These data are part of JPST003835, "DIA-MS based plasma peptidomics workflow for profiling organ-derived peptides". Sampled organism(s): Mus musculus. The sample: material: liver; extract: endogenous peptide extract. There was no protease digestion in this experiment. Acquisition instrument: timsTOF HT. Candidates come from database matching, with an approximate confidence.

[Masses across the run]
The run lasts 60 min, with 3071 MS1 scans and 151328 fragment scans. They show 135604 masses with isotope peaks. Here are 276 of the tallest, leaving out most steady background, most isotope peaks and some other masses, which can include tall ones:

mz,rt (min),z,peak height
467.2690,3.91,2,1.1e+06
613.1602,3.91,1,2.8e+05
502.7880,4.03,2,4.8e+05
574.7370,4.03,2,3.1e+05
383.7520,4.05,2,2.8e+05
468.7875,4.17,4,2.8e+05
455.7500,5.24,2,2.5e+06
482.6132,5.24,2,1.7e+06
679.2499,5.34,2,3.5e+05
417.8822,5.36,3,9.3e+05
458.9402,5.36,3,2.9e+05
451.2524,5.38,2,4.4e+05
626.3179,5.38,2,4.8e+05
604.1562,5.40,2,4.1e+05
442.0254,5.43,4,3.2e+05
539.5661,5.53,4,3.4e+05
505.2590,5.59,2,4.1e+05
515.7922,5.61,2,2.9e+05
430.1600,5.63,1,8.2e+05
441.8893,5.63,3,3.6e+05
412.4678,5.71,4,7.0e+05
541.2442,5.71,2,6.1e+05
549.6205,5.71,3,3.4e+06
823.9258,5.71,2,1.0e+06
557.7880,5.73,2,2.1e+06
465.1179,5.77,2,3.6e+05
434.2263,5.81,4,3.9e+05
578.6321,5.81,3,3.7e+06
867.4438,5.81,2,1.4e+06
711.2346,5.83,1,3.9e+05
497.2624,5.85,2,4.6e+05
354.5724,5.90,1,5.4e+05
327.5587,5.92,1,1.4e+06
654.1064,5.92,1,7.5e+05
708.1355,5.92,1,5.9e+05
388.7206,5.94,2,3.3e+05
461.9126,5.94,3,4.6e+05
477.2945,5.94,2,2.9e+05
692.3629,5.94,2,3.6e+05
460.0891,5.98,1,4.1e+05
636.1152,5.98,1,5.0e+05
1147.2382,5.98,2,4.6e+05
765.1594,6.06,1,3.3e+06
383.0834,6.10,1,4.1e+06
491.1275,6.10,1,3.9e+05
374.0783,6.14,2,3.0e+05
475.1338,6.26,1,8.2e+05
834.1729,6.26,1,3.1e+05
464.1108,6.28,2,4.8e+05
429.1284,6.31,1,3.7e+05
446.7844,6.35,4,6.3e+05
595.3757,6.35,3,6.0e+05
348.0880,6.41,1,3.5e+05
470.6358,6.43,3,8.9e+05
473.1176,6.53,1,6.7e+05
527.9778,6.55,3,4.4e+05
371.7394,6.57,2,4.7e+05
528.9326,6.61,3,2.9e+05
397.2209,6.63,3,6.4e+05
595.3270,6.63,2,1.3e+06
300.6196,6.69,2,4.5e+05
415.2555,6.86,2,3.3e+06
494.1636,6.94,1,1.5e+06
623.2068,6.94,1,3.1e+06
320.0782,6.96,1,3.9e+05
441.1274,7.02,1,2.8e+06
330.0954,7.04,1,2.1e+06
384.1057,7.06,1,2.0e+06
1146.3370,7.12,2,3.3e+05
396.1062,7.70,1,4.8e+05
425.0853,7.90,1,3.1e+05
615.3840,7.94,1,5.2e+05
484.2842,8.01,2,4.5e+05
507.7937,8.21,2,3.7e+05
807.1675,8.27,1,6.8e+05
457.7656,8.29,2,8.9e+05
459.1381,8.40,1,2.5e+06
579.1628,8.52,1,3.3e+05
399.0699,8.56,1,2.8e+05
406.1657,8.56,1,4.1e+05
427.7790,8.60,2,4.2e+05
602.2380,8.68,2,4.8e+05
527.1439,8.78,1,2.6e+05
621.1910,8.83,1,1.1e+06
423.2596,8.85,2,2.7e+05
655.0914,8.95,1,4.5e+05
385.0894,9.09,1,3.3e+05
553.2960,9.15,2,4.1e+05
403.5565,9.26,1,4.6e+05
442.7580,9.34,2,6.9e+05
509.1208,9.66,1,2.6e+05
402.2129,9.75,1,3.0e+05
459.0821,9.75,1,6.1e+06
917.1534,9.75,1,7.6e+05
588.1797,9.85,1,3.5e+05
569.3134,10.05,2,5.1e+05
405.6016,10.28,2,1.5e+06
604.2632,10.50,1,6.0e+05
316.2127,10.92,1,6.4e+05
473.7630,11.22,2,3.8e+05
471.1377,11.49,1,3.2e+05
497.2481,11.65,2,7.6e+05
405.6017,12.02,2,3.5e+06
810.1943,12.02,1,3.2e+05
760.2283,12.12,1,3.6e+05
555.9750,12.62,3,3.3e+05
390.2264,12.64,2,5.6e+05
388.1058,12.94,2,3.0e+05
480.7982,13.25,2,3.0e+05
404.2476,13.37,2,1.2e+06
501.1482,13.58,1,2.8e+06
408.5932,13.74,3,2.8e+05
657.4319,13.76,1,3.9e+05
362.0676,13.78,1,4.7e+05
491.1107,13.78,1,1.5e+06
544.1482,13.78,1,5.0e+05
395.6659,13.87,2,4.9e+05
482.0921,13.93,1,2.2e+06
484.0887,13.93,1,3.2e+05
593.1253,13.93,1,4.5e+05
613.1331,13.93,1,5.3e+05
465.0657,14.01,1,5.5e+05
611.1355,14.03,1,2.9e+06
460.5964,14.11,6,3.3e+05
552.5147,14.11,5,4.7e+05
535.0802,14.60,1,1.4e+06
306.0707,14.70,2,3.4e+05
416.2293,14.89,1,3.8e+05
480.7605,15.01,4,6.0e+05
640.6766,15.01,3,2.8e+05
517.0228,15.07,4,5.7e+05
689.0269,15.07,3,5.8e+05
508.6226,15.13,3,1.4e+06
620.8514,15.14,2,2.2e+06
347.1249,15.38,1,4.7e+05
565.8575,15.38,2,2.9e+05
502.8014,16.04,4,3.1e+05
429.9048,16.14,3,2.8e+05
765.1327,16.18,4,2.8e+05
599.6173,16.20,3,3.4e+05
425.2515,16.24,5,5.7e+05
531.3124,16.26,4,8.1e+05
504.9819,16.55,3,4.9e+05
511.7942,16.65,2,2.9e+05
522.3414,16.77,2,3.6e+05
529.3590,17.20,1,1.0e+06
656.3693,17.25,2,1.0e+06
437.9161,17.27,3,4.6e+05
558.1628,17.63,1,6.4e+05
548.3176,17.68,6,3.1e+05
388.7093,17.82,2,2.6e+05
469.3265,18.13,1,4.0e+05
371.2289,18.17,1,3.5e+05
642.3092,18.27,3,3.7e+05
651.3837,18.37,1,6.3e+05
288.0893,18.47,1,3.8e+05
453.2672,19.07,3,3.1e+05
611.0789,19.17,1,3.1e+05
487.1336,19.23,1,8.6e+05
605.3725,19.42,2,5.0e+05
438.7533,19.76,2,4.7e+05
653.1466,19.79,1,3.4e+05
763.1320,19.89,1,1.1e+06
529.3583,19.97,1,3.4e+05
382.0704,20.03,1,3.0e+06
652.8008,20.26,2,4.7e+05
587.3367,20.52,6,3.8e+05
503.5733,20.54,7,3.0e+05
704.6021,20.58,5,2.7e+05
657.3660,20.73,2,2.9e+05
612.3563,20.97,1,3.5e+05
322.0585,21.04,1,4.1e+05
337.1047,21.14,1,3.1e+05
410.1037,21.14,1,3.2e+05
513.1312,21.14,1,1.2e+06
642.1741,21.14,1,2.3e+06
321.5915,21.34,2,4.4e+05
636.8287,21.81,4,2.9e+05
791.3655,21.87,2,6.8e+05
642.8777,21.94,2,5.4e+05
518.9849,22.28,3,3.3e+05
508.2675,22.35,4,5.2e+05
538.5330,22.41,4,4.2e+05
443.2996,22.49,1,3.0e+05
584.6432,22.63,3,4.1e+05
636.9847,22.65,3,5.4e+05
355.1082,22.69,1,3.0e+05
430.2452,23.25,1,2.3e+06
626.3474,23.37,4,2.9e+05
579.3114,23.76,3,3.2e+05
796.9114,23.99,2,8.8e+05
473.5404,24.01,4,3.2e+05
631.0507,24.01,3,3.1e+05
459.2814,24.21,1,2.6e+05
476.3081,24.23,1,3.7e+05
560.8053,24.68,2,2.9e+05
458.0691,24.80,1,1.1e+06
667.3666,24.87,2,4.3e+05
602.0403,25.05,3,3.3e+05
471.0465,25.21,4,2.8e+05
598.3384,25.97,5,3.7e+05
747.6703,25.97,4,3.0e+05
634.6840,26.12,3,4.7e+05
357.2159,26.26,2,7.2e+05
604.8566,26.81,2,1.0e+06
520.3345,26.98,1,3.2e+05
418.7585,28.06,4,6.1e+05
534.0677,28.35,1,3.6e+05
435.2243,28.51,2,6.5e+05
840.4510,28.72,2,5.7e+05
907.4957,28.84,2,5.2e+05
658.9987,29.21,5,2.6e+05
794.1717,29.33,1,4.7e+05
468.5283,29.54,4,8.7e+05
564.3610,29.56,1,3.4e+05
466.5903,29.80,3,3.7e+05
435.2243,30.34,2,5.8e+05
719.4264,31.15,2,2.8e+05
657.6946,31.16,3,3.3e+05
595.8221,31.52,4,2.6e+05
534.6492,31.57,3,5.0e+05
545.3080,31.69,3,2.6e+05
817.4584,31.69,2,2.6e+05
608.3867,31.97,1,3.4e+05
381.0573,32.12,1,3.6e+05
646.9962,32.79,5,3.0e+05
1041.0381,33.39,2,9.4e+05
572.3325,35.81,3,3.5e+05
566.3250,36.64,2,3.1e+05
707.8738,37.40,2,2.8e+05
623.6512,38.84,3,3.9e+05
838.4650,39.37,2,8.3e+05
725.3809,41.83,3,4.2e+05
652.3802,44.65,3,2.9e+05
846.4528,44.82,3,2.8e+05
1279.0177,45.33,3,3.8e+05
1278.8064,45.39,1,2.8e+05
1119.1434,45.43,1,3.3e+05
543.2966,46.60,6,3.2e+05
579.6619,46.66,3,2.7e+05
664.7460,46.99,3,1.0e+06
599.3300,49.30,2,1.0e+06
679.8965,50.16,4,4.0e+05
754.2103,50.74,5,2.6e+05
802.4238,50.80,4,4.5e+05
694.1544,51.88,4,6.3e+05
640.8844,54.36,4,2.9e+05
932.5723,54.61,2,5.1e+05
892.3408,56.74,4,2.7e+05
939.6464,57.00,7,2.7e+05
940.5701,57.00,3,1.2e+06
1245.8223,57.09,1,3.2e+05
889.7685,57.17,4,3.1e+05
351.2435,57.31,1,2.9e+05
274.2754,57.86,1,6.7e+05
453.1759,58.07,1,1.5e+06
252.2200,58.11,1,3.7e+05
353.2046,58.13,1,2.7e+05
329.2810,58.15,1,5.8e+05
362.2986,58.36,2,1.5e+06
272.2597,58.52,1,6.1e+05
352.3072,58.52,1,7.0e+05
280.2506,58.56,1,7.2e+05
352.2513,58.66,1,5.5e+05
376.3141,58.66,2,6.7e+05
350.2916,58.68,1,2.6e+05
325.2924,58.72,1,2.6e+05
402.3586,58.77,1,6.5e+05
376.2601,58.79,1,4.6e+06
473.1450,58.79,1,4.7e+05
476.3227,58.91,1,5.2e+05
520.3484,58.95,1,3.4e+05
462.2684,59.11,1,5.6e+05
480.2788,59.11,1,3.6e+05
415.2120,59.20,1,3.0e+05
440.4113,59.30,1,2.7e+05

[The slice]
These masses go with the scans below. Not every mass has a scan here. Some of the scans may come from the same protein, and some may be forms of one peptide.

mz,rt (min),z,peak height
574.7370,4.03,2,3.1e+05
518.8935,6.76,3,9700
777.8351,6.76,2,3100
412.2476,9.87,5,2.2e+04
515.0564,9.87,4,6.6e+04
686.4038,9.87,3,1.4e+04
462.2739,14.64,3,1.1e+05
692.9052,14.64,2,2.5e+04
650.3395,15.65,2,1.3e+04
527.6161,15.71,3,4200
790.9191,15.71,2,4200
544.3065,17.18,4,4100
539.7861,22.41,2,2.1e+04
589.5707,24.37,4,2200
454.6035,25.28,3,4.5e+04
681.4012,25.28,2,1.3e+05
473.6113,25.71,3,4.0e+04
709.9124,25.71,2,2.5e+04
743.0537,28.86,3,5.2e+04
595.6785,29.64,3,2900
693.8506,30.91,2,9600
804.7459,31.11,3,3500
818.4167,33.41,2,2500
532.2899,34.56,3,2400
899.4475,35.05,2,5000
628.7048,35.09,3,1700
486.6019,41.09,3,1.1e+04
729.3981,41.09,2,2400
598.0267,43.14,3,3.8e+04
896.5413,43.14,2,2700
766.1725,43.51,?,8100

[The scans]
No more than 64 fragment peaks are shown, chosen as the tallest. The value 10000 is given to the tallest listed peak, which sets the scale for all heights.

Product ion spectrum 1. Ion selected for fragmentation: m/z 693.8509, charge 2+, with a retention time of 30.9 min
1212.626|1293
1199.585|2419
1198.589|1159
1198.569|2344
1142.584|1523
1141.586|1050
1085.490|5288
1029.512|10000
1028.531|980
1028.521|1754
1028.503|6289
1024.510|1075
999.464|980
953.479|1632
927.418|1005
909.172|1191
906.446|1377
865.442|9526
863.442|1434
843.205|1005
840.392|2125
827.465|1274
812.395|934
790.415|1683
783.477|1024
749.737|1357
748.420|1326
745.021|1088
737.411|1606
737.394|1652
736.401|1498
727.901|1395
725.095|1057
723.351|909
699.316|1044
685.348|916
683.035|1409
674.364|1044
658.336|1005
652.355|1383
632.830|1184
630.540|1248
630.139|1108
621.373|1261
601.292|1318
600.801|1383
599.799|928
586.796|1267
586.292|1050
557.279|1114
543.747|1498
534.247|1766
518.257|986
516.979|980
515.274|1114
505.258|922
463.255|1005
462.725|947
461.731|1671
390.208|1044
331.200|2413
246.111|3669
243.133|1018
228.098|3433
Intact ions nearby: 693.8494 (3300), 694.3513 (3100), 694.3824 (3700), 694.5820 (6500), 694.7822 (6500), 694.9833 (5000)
Peak assignments: 228.10 is b3-H2O | 246.11 is b3 | 534.25 is b9-H2O^2 | 599.80 is b10^2 | 621.37 is y5 | 685.35 is precursor-NH3^2 | 736.40 is y6 | 865.44 is y7 | 1028.50 is y8 | 1085.49 is b9 | 1141.59 is y9 | 1198.57 is b10 | 1212.63 is y10
Possible identities:
1. SSALYEDRYLLG: 99%
From: Argininosuccinate synthase (Ass1, P16460)

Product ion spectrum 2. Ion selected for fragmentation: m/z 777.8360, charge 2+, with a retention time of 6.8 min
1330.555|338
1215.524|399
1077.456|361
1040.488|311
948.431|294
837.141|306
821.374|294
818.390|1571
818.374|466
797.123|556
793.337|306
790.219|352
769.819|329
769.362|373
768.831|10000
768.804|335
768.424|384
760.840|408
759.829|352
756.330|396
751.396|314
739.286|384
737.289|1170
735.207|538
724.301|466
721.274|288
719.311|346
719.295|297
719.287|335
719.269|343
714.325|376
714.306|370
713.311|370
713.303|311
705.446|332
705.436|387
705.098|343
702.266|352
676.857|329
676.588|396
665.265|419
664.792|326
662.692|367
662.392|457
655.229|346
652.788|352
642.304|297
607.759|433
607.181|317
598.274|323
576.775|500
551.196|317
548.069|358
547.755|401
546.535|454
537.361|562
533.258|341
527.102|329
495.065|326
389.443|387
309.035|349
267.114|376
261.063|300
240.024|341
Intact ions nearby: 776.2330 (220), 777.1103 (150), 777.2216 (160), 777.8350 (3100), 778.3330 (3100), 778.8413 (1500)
Peak assignments: 607.76 is y12^2 | 664.79 is y13^2 | 713.31 is y14^2 | 719.27 is b7-H2O | 724.30 is b14-H2O^2 | 737.29 is b7 | 768.83 is precursor-H2O^2 | 818.39 is y8 | 1077.46 is y11
Possible identities:
1. EPNHGSDPGGMETRA: 90%
From: Glutaryl-CoA dehydrogenase, mitochondrial (Gcdh, Q60759)

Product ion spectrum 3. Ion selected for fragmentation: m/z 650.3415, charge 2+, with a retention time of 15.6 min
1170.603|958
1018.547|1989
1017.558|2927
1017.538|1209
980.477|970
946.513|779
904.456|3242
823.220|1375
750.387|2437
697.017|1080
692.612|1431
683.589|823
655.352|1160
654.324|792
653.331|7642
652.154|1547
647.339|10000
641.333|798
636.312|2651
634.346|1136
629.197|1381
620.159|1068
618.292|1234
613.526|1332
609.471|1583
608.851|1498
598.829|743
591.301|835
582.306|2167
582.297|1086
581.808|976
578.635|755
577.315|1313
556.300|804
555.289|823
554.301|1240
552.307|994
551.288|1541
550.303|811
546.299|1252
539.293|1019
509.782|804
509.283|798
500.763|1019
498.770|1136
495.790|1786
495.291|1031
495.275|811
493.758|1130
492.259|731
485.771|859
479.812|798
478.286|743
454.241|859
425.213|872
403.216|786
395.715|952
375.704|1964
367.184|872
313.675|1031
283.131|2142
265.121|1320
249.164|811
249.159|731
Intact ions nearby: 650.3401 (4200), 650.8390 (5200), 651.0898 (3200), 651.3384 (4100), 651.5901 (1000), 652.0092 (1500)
Peak assignments: 265.12 is y2-H2O | 283.13 is y2 | 367.18 is b7-NH3^2 | 375.70 is b7^2 | 454.24 is b4 | 500.76 is b10-NH3^2 | 509.28 is b10^2 | 509.78 is b10^2 isotope | 539.29 is internal-PKNQA | 554.30 is a5 | 581.81 is b11-H2O^2 | 582.30 is b5 | 636.31 is b6-NH3 | 641.33 is precursor-H2O^2 | 647.34 is y6 | 653.33 is b6 | 750.39 is b7 | 904.46 is b9 | 1017.54 is b10
Possible identities:
1. NPKNQAPPGLYT: 99%
From: Argininosuccinate synthase (Ass1, P16460)

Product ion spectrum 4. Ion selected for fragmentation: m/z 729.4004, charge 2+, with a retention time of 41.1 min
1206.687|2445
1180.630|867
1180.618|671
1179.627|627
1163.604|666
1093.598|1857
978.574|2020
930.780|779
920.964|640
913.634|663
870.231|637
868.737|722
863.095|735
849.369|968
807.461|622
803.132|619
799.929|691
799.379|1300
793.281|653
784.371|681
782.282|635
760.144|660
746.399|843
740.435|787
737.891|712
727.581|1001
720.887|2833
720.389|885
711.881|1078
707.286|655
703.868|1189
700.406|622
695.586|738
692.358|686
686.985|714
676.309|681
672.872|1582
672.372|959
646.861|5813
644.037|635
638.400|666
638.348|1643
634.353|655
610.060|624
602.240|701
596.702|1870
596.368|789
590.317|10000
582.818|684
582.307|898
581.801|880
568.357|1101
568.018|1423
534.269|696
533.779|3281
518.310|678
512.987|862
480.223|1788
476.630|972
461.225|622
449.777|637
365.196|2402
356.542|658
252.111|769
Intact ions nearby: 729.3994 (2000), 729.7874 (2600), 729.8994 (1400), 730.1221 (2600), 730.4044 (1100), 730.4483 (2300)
Peak assignments: 252.11 is b2 | 365.20 is b3 | 480.22 is b4 | 533.78 is b9^2 | 581.80 is b10-NH3^2 | 582.31 is b10-NH3^2 isotope | 590.32 is b10^2 | 638.35 is b11-NH3^2 | 646.86 is b11^2 | 672.37 is y11^2 | 720.39 is precursor-H2O^2 | 720.89 is precursor-NH3^2 | 799.38 is b6 | 978.57 is y8 | 1093.60 is y9 | 1179.63 is b10 | 1180.63 is b10 isotope | 1206.69 is y10
Possible identities:
1. NHLDYRPVALLF: 99%
From: Phosphatidylinositol 3,4,5-trisphosphate 3-phosphatase and dual-specificity protein phosphatase PTEN (Pten, O08586)

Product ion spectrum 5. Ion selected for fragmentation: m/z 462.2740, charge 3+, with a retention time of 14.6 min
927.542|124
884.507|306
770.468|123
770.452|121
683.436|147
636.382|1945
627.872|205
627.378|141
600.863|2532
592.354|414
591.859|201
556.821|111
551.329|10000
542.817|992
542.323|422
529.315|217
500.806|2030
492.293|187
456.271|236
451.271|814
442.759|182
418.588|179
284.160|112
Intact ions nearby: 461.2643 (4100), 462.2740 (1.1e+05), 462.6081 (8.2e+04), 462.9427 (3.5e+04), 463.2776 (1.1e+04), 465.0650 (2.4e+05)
Peak assignments: 284.16 is b3 | 442.76 is y8-NH3^2 | 451.27 is y8^2 | 456.27 is precursor-H2O^3 | 492.29 is y9-NH3^2 | 500.81 is y9^2 | 542.32 is y10-H2O^2 | 542.82 is y10-NH3^2 | 551.33 is y10^2 | 591.86 is y11-H2O^2 | 592.35 is y11-NH3^2 | 600.86 is y11^2 | 627.38 is y12-H2O^2 | 627.87 is y12-NH3^2 | 636.38 is y12^2 | 683.44 is y6-NH3 | 770.47 is y7-NH3 | 884.51 is y8-NH3
Possible identities:
1. [+42.0106]-AAVTVNSAKRGLR: 90%
From: 5-formyltetrahydrofolate cyclo-ligase (Mthfs, Q9D110)

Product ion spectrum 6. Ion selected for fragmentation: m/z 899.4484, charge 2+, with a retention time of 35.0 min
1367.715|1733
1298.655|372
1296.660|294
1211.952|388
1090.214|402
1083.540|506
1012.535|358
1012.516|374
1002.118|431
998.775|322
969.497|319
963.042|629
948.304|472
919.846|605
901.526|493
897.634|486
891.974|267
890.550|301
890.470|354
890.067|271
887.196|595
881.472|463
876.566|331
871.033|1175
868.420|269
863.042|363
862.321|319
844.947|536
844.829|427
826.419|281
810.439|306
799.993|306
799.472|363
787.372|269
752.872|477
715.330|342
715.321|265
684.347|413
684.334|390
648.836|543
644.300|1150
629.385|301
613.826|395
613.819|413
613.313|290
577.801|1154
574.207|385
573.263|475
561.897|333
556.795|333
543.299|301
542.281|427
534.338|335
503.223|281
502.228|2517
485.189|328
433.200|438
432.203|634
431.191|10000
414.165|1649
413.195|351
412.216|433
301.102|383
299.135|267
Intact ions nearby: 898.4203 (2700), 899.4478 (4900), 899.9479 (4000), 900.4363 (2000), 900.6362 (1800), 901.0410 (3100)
Peak assignments: 299.14 is internal-PGSG | 414.17 is y5-NH3 | 431.19 is y5 | 502.23 is y6 | 542.28 is b11^2 | 573.26 is y7 | 577.80 is b12^2 | 613.31 is b13^2 | 613.82 is b13^2 isotope | 644.30 is y8 | 648.84 is b14^2 | 684.35 is b15^2 | 715.33 is y9 | 752.87 is b17-NH3^2 | 810.44 is b8 | 881.47 is b9 | 1012.52 is b10 | 1083.54 is b11 | 1296.66 is b14 | 1367.72 is b15
Possible identities:
1. [+42.0106]-AASKPIEAAMAAAAAPGSGN: 90%
From: Mitochondrial import receptor subunit TOM70 (Tomm70, Q9CZW5)

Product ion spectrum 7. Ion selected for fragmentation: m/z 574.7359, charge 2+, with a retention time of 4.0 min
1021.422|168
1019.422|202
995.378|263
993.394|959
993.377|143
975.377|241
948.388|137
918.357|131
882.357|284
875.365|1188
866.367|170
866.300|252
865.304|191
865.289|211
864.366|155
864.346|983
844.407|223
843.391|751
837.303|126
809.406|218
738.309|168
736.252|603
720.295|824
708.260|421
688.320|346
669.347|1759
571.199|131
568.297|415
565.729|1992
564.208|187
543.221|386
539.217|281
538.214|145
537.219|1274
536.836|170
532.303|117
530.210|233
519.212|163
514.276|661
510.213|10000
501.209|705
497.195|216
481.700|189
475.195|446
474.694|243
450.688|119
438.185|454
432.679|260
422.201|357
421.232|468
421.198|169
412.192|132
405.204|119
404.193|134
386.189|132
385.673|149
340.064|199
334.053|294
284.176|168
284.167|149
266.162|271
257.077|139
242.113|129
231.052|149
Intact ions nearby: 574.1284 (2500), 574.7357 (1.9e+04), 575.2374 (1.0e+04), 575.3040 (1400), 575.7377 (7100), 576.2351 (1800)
Peak assignments: no ion series assigned
Possible identities: no reliable match

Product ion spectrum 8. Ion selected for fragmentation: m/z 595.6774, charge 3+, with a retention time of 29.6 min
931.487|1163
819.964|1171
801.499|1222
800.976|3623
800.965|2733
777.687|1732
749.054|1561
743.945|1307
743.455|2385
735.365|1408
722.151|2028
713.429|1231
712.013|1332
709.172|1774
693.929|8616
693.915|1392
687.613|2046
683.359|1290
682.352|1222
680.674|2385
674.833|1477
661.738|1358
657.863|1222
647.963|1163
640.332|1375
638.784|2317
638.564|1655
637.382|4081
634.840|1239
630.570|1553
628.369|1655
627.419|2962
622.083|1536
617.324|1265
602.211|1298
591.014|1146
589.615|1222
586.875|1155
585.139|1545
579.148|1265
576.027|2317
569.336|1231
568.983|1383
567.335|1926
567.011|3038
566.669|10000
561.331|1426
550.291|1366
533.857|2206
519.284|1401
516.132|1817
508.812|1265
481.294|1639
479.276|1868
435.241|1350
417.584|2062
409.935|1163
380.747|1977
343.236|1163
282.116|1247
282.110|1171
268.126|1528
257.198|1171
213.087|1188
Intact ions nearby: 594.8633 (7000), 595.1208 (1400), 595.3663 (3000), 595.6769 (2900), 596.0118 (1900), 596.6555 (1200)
Peak assignments: 282.11 is b3-H2O | 343.24 is y3 | 566.67 is y15^3 | 627.42 is y6 | 628.37 is y11-H2O^2 | 634.84 is b11-H2O^2 | 637.38 is y11^2 | 693.92 is y12^2 | 743.46 is y13^2 | 800.97 is y14^2 | 819.96 is b15^2
Possible identities:
1. SPDVLEIEFKKGVPVK: 90%
From: Argininosuccinate synthase (Ass1, P16460)

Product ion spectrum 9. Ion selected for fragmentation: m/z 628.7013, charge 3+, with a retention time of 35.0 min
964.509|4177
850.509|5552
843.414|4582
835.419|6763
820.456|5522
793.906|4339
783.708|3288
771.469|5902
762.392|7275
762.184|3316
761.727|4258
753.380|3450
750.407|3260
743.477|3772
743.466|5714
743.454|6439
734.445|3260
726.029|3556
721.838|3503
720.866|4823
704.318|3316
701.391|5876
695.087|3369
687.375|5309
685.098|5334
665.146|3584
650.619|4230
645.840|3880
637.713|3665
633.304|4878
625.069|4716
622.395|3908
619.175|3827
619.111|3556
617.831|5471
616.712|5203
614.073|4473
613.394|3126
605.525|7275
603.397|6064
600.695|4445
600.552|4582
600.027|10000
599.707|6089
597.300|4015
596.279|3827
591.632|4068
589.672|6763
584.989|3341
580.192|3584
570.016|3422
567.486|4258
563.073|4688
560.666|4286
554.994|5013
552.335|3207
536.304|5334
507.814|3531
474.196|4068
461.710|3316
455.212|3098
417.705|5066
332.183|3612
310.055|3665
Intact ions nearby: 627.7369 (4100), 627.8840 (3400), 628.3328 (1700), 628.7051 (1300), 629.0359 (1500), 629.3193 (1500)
Peak assignments: 613.39 is y11-H2O^2 | 622.40 is y11^2 | 734.45 is y13-H2O^2 | 743.45 is y13^2 | 850.51 is y15^2
Possible identities:
1. SPDVLEIEFKKGVPVKV: 60%
2. something else: 40%
From: Argininosuccinate synthase (Ass1, P16460), if the peptide is right

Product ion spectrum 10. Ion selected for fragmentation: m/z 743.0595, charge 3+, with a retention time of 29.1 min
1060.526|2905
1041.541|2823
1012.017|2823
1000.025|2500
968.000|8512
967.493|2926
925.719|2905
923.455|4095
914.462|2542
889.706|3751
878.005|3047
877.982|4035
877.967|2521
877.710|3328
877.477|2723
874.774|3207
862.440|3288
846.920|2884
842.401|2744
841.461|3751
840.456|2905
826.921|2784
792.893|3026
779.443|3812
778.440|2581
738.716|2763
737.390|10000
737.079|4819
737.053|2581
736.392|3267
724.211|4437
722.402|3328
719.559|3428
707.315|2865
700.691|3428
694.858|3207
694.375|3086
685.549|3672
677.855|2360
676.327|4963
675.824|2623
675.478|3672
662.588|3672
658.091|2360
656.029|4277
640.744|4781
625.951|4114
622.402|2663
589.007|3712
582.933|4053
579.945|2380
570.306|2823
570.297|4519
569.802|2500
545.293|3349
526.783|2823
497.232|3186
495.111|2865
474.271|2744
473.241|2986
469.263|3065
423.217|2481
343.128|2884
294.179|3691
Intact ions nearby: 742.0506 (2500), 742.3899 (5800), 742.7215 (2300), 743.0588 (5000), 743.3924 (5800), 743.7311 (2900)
Peak assignments: 294.18 is y2 | 423.22 is y3 | 469.26 is b9^2 | 473.24 is b4 | 545.29 is y9^2 | 569.80 is b11^2 | 570.30 is b5 | 570.31 is b11^2 isotope | 675.82 is b13^2 | 737.05 is precursor-H2O^3 | 737.39 is precursor-NH3^3 | 778.44 is y6 | 840.46 is b8 | 877.97 is y16^2 | 967.49 is b18^2 | 1041.54 is y19-NH3^2
Possible identities:
1. KTQDPAKAPNSPDVLEIEFK: 90%
From: Argininosuccinate synthase (Ass1, P16460)

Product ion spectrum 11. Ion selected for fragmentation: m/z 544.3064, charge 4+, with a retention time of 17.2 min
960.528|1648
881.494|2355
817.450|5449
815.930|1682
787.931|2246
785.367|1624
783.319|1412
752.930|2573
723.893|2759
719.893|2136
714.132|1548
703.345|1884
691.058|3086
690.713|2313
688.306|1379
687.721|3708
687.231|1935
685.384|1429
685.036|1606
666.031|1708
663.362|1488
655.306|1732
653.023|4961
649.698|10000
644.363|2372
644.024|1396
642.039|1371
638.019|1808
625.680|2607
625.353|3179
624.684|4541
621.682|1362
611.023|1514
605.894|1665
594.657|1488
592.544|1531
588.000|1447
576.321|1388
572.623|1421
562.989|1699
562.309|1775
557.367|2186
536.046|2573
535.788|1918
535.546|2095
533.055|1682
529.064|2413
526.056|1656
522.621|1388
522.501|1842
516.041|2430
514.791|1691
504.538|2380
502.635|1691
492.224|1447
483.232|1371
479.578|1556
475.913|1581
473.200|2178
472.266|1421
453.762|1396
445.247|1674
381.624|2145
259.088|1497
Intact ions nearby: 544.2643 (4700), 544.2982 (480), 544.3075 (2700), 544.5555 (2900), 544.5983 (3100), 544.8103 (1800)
Peak assignments: 557.37 is y10^2 | 588.00 is y15^3 | 649.70 is y17^3 | 752.93 is y13^2 | 785.37 is b7 | 817.45 is y14^2 | 881.49 is y15^2
Possible identities:
1. NIGQKEDFEEARKKALKLG: 90%
From: Argininosuccinate synthase (Ass1, P16460)

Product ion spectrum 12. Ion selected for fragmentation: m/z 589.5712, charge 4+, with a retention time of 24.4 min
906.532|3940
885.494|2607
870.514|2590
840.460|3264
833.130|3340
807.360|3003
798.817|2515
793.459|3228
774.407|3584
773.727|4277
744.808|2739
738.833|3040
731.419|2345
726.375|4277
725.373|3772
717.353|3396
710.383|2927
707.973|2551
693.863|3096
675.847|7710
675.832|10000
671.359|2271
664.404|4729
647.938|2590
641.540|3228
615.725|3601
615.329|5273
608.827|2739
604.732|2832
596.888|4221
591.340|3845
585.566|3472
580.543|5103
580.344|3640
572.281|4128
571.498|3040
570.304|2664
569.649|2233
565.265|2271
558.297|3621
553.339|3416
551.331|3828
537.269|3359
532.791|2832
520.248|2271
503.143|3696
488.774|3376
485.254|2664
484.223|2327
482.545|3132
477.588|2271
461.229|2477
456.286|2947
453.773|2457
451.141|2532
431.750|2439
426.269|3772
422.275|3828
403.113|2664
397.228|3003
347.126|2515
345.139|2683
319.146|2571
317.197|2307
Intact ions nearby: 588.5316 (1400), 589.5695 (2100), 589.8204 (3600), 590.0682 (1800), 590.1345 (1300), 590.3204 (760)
Compared with scan 10, this peptide measures about 128.10 Da heavier. The peaks in common include that scan's b8 and b13^2. Moved by the same mass: that scan's y2 to 422.28 (y3 here), y6 to 906.53 (y7 here).
Peak assignments: 397.23 is y6^2 | 422.28 is y3 | 453.77 is y7^2 | 664.40 is y5 | 675.83 is b13^2 | 725.37 is b14^2 | 793.46 is y6 | 840.46 is b8 | 906.53 is y7
Possible identities:
1. KTQDPAKAPNSPDVLEIEFKK: 90%
From: Argininosuccinate synthase (Ass1, P16460)

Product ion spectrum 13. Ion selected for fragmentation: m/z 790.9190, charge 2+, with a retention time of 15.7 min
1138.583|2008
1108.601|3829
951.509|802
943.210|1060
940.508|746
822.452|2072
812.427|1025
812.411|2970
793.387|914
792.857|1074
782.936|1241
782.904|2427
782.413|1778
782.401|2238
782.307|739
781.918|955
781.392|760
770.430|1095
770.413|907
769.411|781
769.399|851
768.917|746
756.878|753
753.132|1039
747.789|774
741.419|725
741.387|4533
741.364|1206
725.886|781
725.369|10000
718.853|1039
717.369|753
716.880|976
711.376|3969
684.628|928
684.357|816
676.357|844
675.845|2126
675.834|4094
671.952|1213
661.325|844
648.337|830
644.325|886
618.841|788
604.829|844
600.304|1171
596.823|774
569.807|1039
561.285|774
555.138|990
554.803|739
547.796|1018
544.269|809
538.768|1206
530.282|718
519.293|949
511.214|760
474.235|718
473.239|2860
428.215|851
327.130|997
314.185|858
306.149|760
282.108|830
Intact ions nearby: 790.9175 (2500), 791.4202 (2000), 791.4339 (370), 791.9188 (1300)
Against scan 10, this peptide measures about 646.33 Da lighter. The peaks in common include scan 10's b4 and b13^2. Moved by the same mass, divided by the ion's charge: scan 10's y16^2 to 554.80 (y11^2 here).
Peak assignments: 473.24 is b4 | 511.21 is internal-PNSPD | 530.28 is y5 | 554.80 is y11^2 | 561.29 is b11-NH3^2 | 644.33 is y6 | 675.83 is b13^2 | 725.37 is b14^2 | 741.39 is y7 | 769.41 is b7 | 781.92 is precursor-H2O^2 | 782.40 is precursor-NH3^2 | 782.41 is precursor-H2O^2 isotope | 782.90 is precursor-NH3^2 isotope | 812.41 is y8 | 822.45 is b8-H2O | 940.51 is y9 | 1108.60 is y11 | 1138.58 is b11
Possible identities:
1. KTQDPAKAPNSPDVL: 99%
From: Argininosuccinate synthase (Ass1, P16460)

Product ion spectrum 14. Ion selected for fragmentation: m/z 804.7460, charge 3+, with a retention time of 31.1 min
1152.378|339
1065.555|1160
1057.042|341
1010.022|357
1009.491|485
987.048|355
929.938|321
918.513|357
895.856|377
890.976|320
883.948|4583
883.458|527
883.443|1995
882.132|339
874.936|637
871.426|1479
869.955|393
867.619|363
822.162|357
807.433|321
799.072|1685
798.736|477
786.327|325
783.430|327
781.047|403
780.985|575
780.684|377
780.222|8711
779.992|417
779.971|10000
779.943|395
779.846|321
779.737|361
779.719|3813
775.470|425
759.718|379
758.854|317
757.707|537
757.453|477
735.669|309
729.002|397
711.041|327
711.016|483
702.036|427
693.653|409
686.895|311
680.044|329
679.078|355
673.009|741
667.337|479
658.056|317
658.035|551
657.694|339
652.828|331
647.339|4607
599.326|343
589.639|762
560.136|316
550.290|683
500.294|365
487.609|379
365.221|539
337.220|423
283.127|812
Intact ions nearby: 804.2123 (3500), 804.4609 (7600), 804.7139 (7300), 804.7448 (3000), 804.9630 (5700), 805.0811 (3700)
Compared with scan 3, this peptide measures about 1112.55 Da heavier. Recurring here: that scan's y2 and y6. Shifted by that mass, divided by the ion's charge: scan 3's b10^2 to 1065.56 (b20^2 here).
Peak assignments: 283.13 is y2 | 550.29 is y5 | 647.34 is y6 | 798.74 is precursor-H2O^3 | 799.07 is precursor-NH3^3 | 871.43 is b8 | 874.94 is b16-NH3^2 | 883.44 is b16^2 | 883.46 is y17-NH3^2 | 1057.04 is b20-NH3^2 | 1065.56 is b20^2
Possible identities:
1. HISYEAGILENPKNQAPPGLYT: 60%
2. something else: 40%
From: Argininosuccinate synthase (Ass1, P16460), if the peptide is right

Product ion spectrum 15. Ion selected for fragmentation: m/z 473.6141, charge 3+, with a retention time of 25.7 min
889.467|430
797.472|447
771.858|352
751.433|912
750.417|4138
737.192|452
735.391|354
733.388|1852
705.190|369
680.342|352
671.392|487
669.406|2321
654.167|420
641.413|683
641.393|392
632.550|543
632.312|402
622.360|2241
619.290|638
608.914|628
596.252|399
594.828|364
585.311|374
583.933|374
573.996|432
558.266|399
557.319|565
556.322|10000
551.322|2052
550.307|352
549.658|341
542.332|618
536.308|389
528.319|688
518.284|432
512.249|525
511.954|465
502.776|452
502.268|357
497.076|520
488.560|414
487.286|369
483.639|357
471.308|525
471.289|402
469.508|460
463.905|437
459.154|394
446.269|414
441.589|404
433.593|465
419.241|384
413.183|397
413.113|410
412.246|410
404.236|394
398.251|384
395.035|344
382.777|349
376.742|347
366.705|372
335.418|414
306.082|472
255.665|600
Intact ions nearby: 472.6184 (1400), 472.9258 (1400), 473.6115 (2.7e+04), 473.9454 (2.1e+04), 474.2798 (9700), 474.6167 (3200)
Peak assignments: 366.71 is y7-H2O^2 | 398.25 is b4 | 502.78 is y10-NH3^2 | 550.31 is b11-NH3^2 | 551.32 is y5 | 556.32 is b6 | 594.83 is y12-NH3^2 | 622.36 is y6 | 641.41 is a7 | 669.41 is b7 | 733.39 is y7-NH3 | 750.42 is y7 | 797.47 is b8
Possible identities:
1. GRAITGIQAFTVGK: 90%
From: Glutaryl-CoA dehydrogenase, mitochondrial (Gcdh, Q60759)

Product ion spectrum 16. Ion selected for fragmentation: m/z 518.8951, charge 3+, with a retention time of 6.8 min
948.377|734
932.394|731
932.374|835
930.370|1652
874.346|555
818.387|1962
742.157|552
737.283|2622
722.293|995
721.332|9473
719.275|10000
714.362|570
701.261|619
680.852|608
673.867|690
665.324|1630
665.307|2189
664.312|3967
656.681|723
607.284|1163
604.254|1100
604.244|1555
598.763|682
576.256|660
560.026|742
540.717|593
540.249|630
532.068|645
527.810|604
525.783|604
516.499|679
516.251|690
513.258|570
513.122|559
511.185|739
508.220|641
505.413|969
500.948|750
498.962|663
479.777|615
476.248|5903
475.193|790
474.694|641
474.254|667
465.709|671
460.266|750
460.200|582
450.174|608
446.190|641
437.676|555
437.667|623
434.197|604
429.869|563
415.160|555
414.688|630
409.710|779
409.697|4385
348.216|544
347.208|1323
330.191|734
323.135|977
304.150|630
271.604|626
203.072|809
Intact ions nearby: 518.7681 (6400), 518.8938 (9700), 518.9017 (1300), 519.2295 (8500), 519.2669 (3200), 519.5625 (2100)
Peak assignments: 304.15 is y5^2 | 323.14 is b3-H2O | 347.21 is y3 | 409.70 is y8^2 | 437.67 is b9-NH3^2 | 446.19 is b9^2 | 460.20 is b4-H2O | 474.69 is b10^2 | 476.25 is y4 | 598.76 is y12-H2O^2 | 604.24 is b6-H2O | 607.28 is y5 | 664.31 is y6 | 719.28 is b7-H2O | 721.33 is y7 | 737.28 is b7 | 818.39 is y8 | 874.35 is b9-NH3 | 930.37 is b10-H2O | 948.38 is b10
Possible identities:
1. EPNHGSDPGGMETRA: 90%
From: Glutaryl-CoA dehydrogenase, mitochondrial (Gcdh, Q60759)

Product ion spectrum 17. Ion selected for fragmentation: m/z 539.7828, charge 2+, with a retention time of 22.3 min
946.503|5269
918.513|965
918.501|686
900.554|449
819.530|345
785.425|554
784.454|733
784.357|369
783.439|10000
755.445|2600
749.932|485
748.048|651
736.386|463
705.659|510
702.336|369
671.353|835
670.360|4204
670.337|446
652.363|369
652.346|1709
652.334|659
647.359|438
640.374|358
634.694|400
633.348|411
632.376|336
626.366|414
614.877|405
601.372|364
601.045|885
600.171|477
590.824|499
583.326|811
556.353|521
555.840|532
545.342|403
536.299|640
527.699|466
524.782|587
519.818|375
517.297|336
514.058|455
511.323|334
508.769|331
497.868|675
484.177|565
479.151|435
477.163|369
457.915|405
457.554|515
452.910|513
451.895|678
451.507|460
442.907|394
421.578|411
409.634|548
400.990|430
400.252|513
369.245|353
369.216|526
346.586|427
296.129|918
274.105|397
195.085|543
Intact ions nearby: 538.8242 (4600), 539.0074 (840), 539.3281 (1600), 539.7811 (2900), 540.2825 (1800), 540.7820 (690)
Peak assignments: 296.13 is y2 | 583.33 is b5 | 652.35 is b6-H2O | 670.36 is b6 | 755.45 is a7 | 783.44 is b7 | 918.51 is a8 | 946.50 is b8
Possible identities:
1. RESPLSLYN: 95%
From: Argininosuccinate synthase (Ass1, P16460)

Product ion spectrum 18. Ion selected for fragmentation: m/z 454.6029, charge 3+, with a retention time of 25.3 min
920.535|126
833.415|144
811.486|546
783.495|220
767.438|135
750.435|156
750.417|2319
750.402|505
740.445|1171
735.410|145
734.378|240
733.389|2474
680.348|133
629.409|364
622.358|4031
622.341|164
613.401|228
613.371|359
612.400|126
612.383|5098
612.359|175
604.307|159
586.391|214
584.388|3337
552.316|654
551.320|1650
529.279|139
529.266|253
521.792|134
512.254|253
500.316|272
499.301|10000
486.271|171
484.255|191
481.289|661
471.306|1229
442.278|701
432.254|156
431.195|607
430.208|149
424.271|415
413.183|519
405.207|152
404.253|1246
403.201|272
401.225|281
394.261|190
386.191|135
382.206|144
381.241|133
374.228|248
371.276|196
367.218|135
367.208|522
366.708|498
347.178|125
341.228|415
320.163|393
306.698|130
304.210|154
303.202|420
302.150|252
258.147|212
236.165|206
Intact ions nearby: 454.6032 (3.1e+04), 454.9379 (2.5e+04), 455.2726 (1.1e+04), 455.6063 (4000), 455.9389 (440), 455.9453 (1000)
Compared with scan 15, this peptide measures about 57.03 Da lighter. Shared peaks include scan 15's y5, y6 and y7. Moved by the same mass: that scan's b6 to 499.30 (b5 here), b7 to 612.38 (b6 here), b8 to 740.45 (b7 here).
Peak assignments: 258.15 is internal-TVG | 302.15 is internal-AFT-H2O | 303.20 is y3 | 306.70 is b6^2 | 320.16 is internal-AFT | 341.23 is b3 | 366.71 is y7-H2O^2 | 404.25 is y4 | 424.27 is b4-H2O | 432.25 is y8^2 | 442.28 is b4 | 471.31 is a5 | 481.29 is b5-H2O | 499.30 is b5 | 521.79 is b10-NH3^2 | 551.32 is y5 | 584.39 is a6 | 612.38 is b6 | 622.36 is y6 | 733.39 is y7-NH3 | 740.45 is b7 | 750.42 is y7 | 811.49 is b8 | 920.54 is y9
Possible identities:
1. RAITGIQAFTVGK: 99%
From: Glutaryl-CoA dehydrogenase, mitochondrial (Gcdh, Q60759)

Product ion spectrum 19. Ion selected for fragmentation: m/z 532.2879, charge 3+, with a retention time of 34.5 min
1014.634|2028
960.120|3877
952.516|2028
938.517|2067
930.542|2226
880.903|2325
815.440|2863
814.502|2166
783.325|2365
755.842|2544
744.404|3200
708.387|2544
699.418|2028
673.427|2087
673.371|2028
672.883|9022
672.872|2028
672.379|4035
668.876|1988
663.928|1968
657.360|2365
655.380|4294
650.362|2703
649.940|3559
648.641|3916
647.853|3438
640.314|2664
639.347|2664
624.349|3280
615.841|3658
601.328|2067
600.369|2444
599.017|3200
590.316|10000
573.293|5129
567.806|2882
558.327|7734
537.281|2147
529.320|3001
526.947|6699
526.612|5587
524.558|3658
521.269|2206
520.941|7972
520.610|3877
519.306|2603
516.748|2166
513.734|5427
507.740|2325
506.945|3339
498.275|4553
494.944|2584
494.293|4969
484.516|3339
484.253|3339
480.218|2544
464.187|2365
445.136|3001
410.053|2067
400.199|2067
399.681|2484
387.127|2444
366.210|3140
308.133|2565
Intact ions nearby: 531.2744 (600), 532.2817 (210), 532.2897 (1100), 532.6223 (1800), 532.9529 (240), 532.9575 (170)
Peak assignments: 400.20 is b6^2 | 480.22 is b4 | 526.61 is precursor-NH3^3 | 526.95 is precursor-NH3^3 isotope | 529.32 is y4 | 558.33 is y9^2 | 590.32 is b10^2 | 615.84 is y10^2 | 672.38 is y11^2 | 699.42 is y6
Possible identities:
1. NHLDYRPVALLFH: 99%
From: Phosphatidylinositol 3,4,5-trisphosphate 3-phosphatase and dual-specificity protein phosphatase PTEN (Pten, O08586)

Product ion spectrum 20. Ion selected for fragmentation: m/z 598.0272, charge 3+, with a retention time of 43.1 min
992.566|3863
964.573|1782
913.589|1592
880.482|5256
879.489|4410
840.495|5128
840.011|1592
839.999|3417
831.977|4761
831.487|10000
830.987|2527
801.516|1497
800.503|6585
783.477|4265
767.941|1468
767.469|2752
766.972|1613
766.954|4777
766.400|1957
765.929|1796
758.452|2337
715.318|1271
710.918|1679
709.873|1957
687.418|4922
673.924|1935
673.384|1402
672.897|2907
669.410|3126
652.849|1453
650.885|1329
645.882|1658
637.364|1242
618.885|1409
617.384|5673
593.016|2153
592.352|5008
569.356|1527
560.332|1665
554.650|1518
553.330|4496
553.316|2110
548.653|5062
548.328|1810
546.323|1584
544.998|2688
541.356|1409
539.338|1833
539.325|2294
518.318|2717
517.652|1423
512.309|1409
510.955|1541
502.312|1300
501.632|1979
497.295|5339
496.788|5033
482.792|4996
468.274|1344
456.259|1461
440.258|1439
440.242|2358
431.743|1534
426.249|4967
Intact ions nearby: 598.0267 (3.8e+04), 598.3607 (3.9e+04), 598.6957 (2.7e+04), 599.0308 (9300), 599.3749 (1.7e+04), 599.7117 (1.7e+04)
Peak assignments: 440.24 is b7^2 | 496.79 is b8^2 | 541.36 is a5 | 553.33 is b9^2 | 560.33 is y13^3 | 569.36 is b5 | 592.35 is precursor-NH3^3 | 617.38 is b10^2 | 687.42 is y5 | 758.45 is b12-NH3^2 | 766.95 is b12^2 | 783.48 is y6-NH3 | 800.50 is y6 | 830.99 is b13^2 | 831.49 is y13-NH3^2 | 840.00 is y13^2 | 840.50 is y13^2 isotope | 879.49 is b7 | 913.59 is y7 | 964.57 is a8 | 992.57 is b8
Possible identities:
1. IGKRNFYIIKWLQL: 99%
From: Tyrosine--tRNA ligase, mitochondrial (Yars2, Q8BYL4)

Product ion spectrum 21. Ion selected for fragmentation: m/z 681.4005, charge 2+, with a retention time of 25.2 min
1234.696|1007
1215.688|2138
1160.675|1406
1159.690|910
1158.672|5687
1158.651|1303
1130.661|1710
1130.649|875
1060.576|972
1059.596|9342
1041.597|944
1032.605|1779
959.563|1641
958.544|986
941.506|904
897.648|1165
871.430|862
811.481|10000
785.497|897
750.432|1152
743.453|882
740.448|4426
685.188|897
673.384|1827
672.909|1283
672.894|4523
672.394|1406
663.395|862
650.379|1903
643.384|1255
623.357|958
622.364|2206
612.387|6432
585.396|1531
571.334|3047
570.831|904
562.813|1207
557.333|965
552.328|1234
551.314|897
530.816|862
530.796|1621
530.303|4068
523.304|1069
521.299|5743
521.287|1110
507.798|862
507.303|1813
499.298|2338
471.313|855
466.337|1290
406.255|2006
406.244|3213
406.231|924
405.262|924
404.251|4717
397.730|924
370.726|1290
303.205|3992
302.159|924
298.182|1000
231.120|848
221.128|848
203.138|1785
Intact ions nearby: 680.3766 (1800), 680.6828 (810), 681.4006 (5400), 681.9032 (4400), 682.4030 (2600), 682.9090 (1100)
Same neutral mass as scan 18, in a different charge state and at about the same time. Shared peaks include scan 18's b5, b6, b7, b8, y3, y4, y5 and y6.
Peak assignments: 298.18 is b6-NH3^2 | 303.21 is y3 | 370.73 is b7^2 | 397.73 is b8-NH3^2 | 404.25 is y4 | 406.24 is b8^2 | 499.30 is b5 | 521.30 is b10-H2O^2 | 530.30 is b10^2 | 551.31 is y5 | 570.83 is b11-H2O^2 | 612.39 is b6 | 622.36 is y6 | 672.39 is precursor-H2O^2 | 672.89 is precursor-NH3^2 | 740.45 is b7 | 811.48 is b8 | 941.51 is b9-NH3 | 958.54 is b9 | 1041.60 is b10-H2O | 1059.60 is b10 | 1158.67 is b11 | 1215.69 is b12
Possible identities:
1. RAITGIQAFTVGK: 99%
From: Glutaryl-CoA dehydrogenase, mitochondrial (Gcdh, Q60759)

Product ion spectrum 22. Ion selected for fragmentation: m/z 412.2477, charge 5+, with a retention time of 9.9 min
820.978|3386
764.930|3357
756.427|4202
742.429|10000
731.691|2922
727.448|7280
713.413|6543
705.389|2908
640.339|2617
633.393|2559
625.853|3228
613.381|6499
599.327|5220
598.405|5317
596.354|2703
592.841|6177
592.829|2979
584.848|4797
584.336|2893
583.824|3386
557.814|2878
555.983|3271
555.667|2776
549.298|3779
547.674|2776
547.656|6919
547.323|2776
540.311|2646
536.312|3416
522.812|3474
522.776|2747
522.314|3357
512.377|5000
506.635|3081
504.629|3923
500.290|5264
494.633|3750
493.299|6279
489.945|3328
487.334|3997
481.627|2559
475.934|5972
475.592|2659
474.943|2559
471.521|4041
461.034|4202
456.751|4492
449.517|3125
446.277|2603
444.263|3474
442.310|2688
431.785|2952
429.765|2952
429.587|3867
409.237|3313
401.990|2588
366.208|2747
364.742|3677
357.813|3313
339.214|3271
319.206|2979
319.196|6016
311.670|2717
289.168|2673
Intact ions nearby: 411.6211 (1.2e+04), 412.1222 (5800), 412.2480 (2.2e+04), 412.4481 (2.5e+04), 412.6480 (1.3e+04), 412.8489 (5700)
Peak assignments: 319.20 is y3 | 339.21 is b3-H2O | 444.26 is y11^3 | 504.63 is b12^3 | 547.32 is b13^3 | 583.82 is b9-NH3^2 | 598.41 is b5 | 633.39 is y6 | 727.45 is b6 | 756.43 is b12^2
Possible identities:
1. SLRLKEYHRLQSKVTAK: 90%
From: Argininosuccinate synthase (Ass1, P16460)

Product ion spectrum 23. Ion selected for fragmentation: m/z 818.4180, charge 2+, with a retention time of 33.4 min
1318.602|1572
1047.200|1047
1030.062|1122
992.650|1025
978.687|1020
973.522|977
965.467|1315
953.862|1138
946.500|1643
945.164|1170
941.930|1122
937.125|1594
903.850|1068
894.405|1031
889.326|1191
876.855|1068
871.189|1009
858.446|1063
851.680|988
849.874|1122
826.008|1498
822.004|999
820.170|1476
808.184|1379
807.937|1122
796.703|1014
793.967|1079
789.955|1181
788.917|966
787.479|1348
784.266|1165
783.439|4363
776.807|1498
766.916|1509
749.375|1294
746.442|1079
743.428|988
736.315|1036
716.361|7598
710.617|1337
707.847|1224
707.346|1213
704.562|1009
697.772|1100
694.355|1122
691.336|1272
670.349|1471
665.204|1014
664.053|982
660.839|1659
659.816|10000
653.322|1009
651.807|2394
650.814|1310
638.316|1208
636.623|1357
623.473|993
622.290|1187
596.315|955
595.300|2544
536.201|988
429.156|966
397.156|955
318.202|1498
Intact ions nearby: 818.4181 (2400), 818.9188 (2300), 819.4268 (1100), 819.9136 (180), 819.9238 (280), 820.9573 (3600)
Against scan 17, this peptide measures about 557.27 Da heavier. Recurring here: scan 17's b6, b7 and b8.
Peak assignments: 318.20 is y3 | 536.20 is internal-YNEE | 595.30 is b10^2 | 650.81 is b11-H2O^2 | 653.32 is b6-NH3 | 659.82 is b11^2 | 670.35 is b6 | 707.35 is b12-H2O^2 | 707.85 is b12-NH3^2 | 716.36 is b12^2 | 783.44 is b7 | 946.50 is b8 | 1318.60 is b11
Possible identities:
1. RESPLSLYNEELVS: 90%
From: Argininosuccinate synthase (Ass1, P16460)

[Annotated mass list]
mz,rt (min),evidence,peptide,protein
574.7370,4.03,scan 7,unlabelled,-
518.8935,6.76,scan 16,EPNHGSDPGGMETRA,Gcdh
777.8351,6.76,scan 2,EPNHGSDPGGMETRA,Gcdh
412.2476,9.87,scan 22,SLRLKEYHRLQSKVTAK,Ass1
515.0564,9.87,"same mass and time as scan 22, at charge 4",SLRLKEYHRLQSKVTAK,Ass1
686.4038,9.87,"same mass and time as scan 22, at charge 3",SLRLKEYHRLQSKVTAK,Ass1
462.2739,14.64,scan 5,[+42.0106]-AAVTVNSAKRGLR,Mthfs
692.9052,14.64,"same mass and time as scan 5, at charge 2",[+42.0106]-AAVTVNSAKRGLR,Mthfs
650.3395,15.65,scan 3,NPKNQAPPGLYT,Ass1
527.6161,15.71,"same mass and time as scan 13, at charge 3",KTQDPAKAPNSPDVL,Ass1
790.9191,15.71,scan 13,KTQDPAKAPNSPDVL,Ass1
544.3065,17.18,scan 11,NIGQKEDFEEARKKALKLG,Ass1
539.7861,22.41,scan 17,RESPLSLYN,Ass1
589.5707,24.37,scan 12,KTQDPAKAPNSPDVLEIEFKK,Ass1
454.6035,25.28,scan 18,RAITGIQAFTVGK,Gcdh
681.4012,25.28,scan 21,RAITGIQAFTVGK,Gcdh
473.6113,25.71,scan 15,GRAITGIQAFTVGK,Gcdh
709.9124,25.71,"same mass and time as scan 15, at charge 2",GRAITGIQAFTVGK,Gcdh
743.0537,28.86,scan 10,KTQDPAKAPNSPDVLEIEFK,Ass1
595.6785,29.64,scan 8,SPDVLEIEFKKGVPVK,Ass1
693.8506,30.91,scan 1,SSALYEDRYLLG,Ass1
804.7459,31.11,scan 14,HISYEAGILENPKNQAPPGLYT (uncertain),"Ass1, if the peptide is right"
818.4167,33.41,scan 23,RESPLSLYNEELVS,Ass1
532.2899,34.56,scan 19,NHLDYRPVALLFH,Pten
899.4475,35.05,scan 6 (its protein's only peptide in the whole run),[+42.0106]-AASKPIEAAMAAAAAPGSGN,Tomm70 (rests on one peptide)
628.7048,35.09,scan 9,SPDVLEIEFKKGVPVKV (uncertain),"Ass1, if the peptide is right"
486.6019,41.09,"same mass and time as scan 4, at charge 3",NHLDYRPVALLF,Pten
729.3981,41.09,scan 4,NHLDYRPVALLF,Pten
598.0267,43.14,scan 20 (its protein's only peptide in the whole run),IGKRNFYIIKWLQL,Yars2 (rests on one peptide)
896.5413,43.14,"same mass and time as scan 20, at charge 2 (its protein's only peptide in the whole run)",IGKRNFYIIKWLQL,Yars2 (rests on one peptide)
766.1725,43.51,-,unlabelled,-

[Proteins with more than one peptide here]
- Scans 1, 3, 8, 10, 11, 12, 13, 17, 22 and 23: 10 peptides of Argininosuccinate synthase (Ass1, P16460). These scans cover residues 37-55, 79-90, 197-234, 363-376 and 396-412 of its 412 residues. Scans 9 and 14 may belong here too.
- Scans 2, 15, 16, 18 and 21: 3 peptides of Glutaryl-CoA dehydrogenase, mitochondrial (Gcdh, Q60759). These scans cover residues 181-195 and 425-438 of its 438 residues.
- Scans 4 and 19: 2 peptides of Phosphatidylinositol 3,4,5-trisphosphate 3-phosphatase and dual-specificity protein phosphatase PTEN (Pten, O08586). These scans cover residues 184-196 of its 403 residues.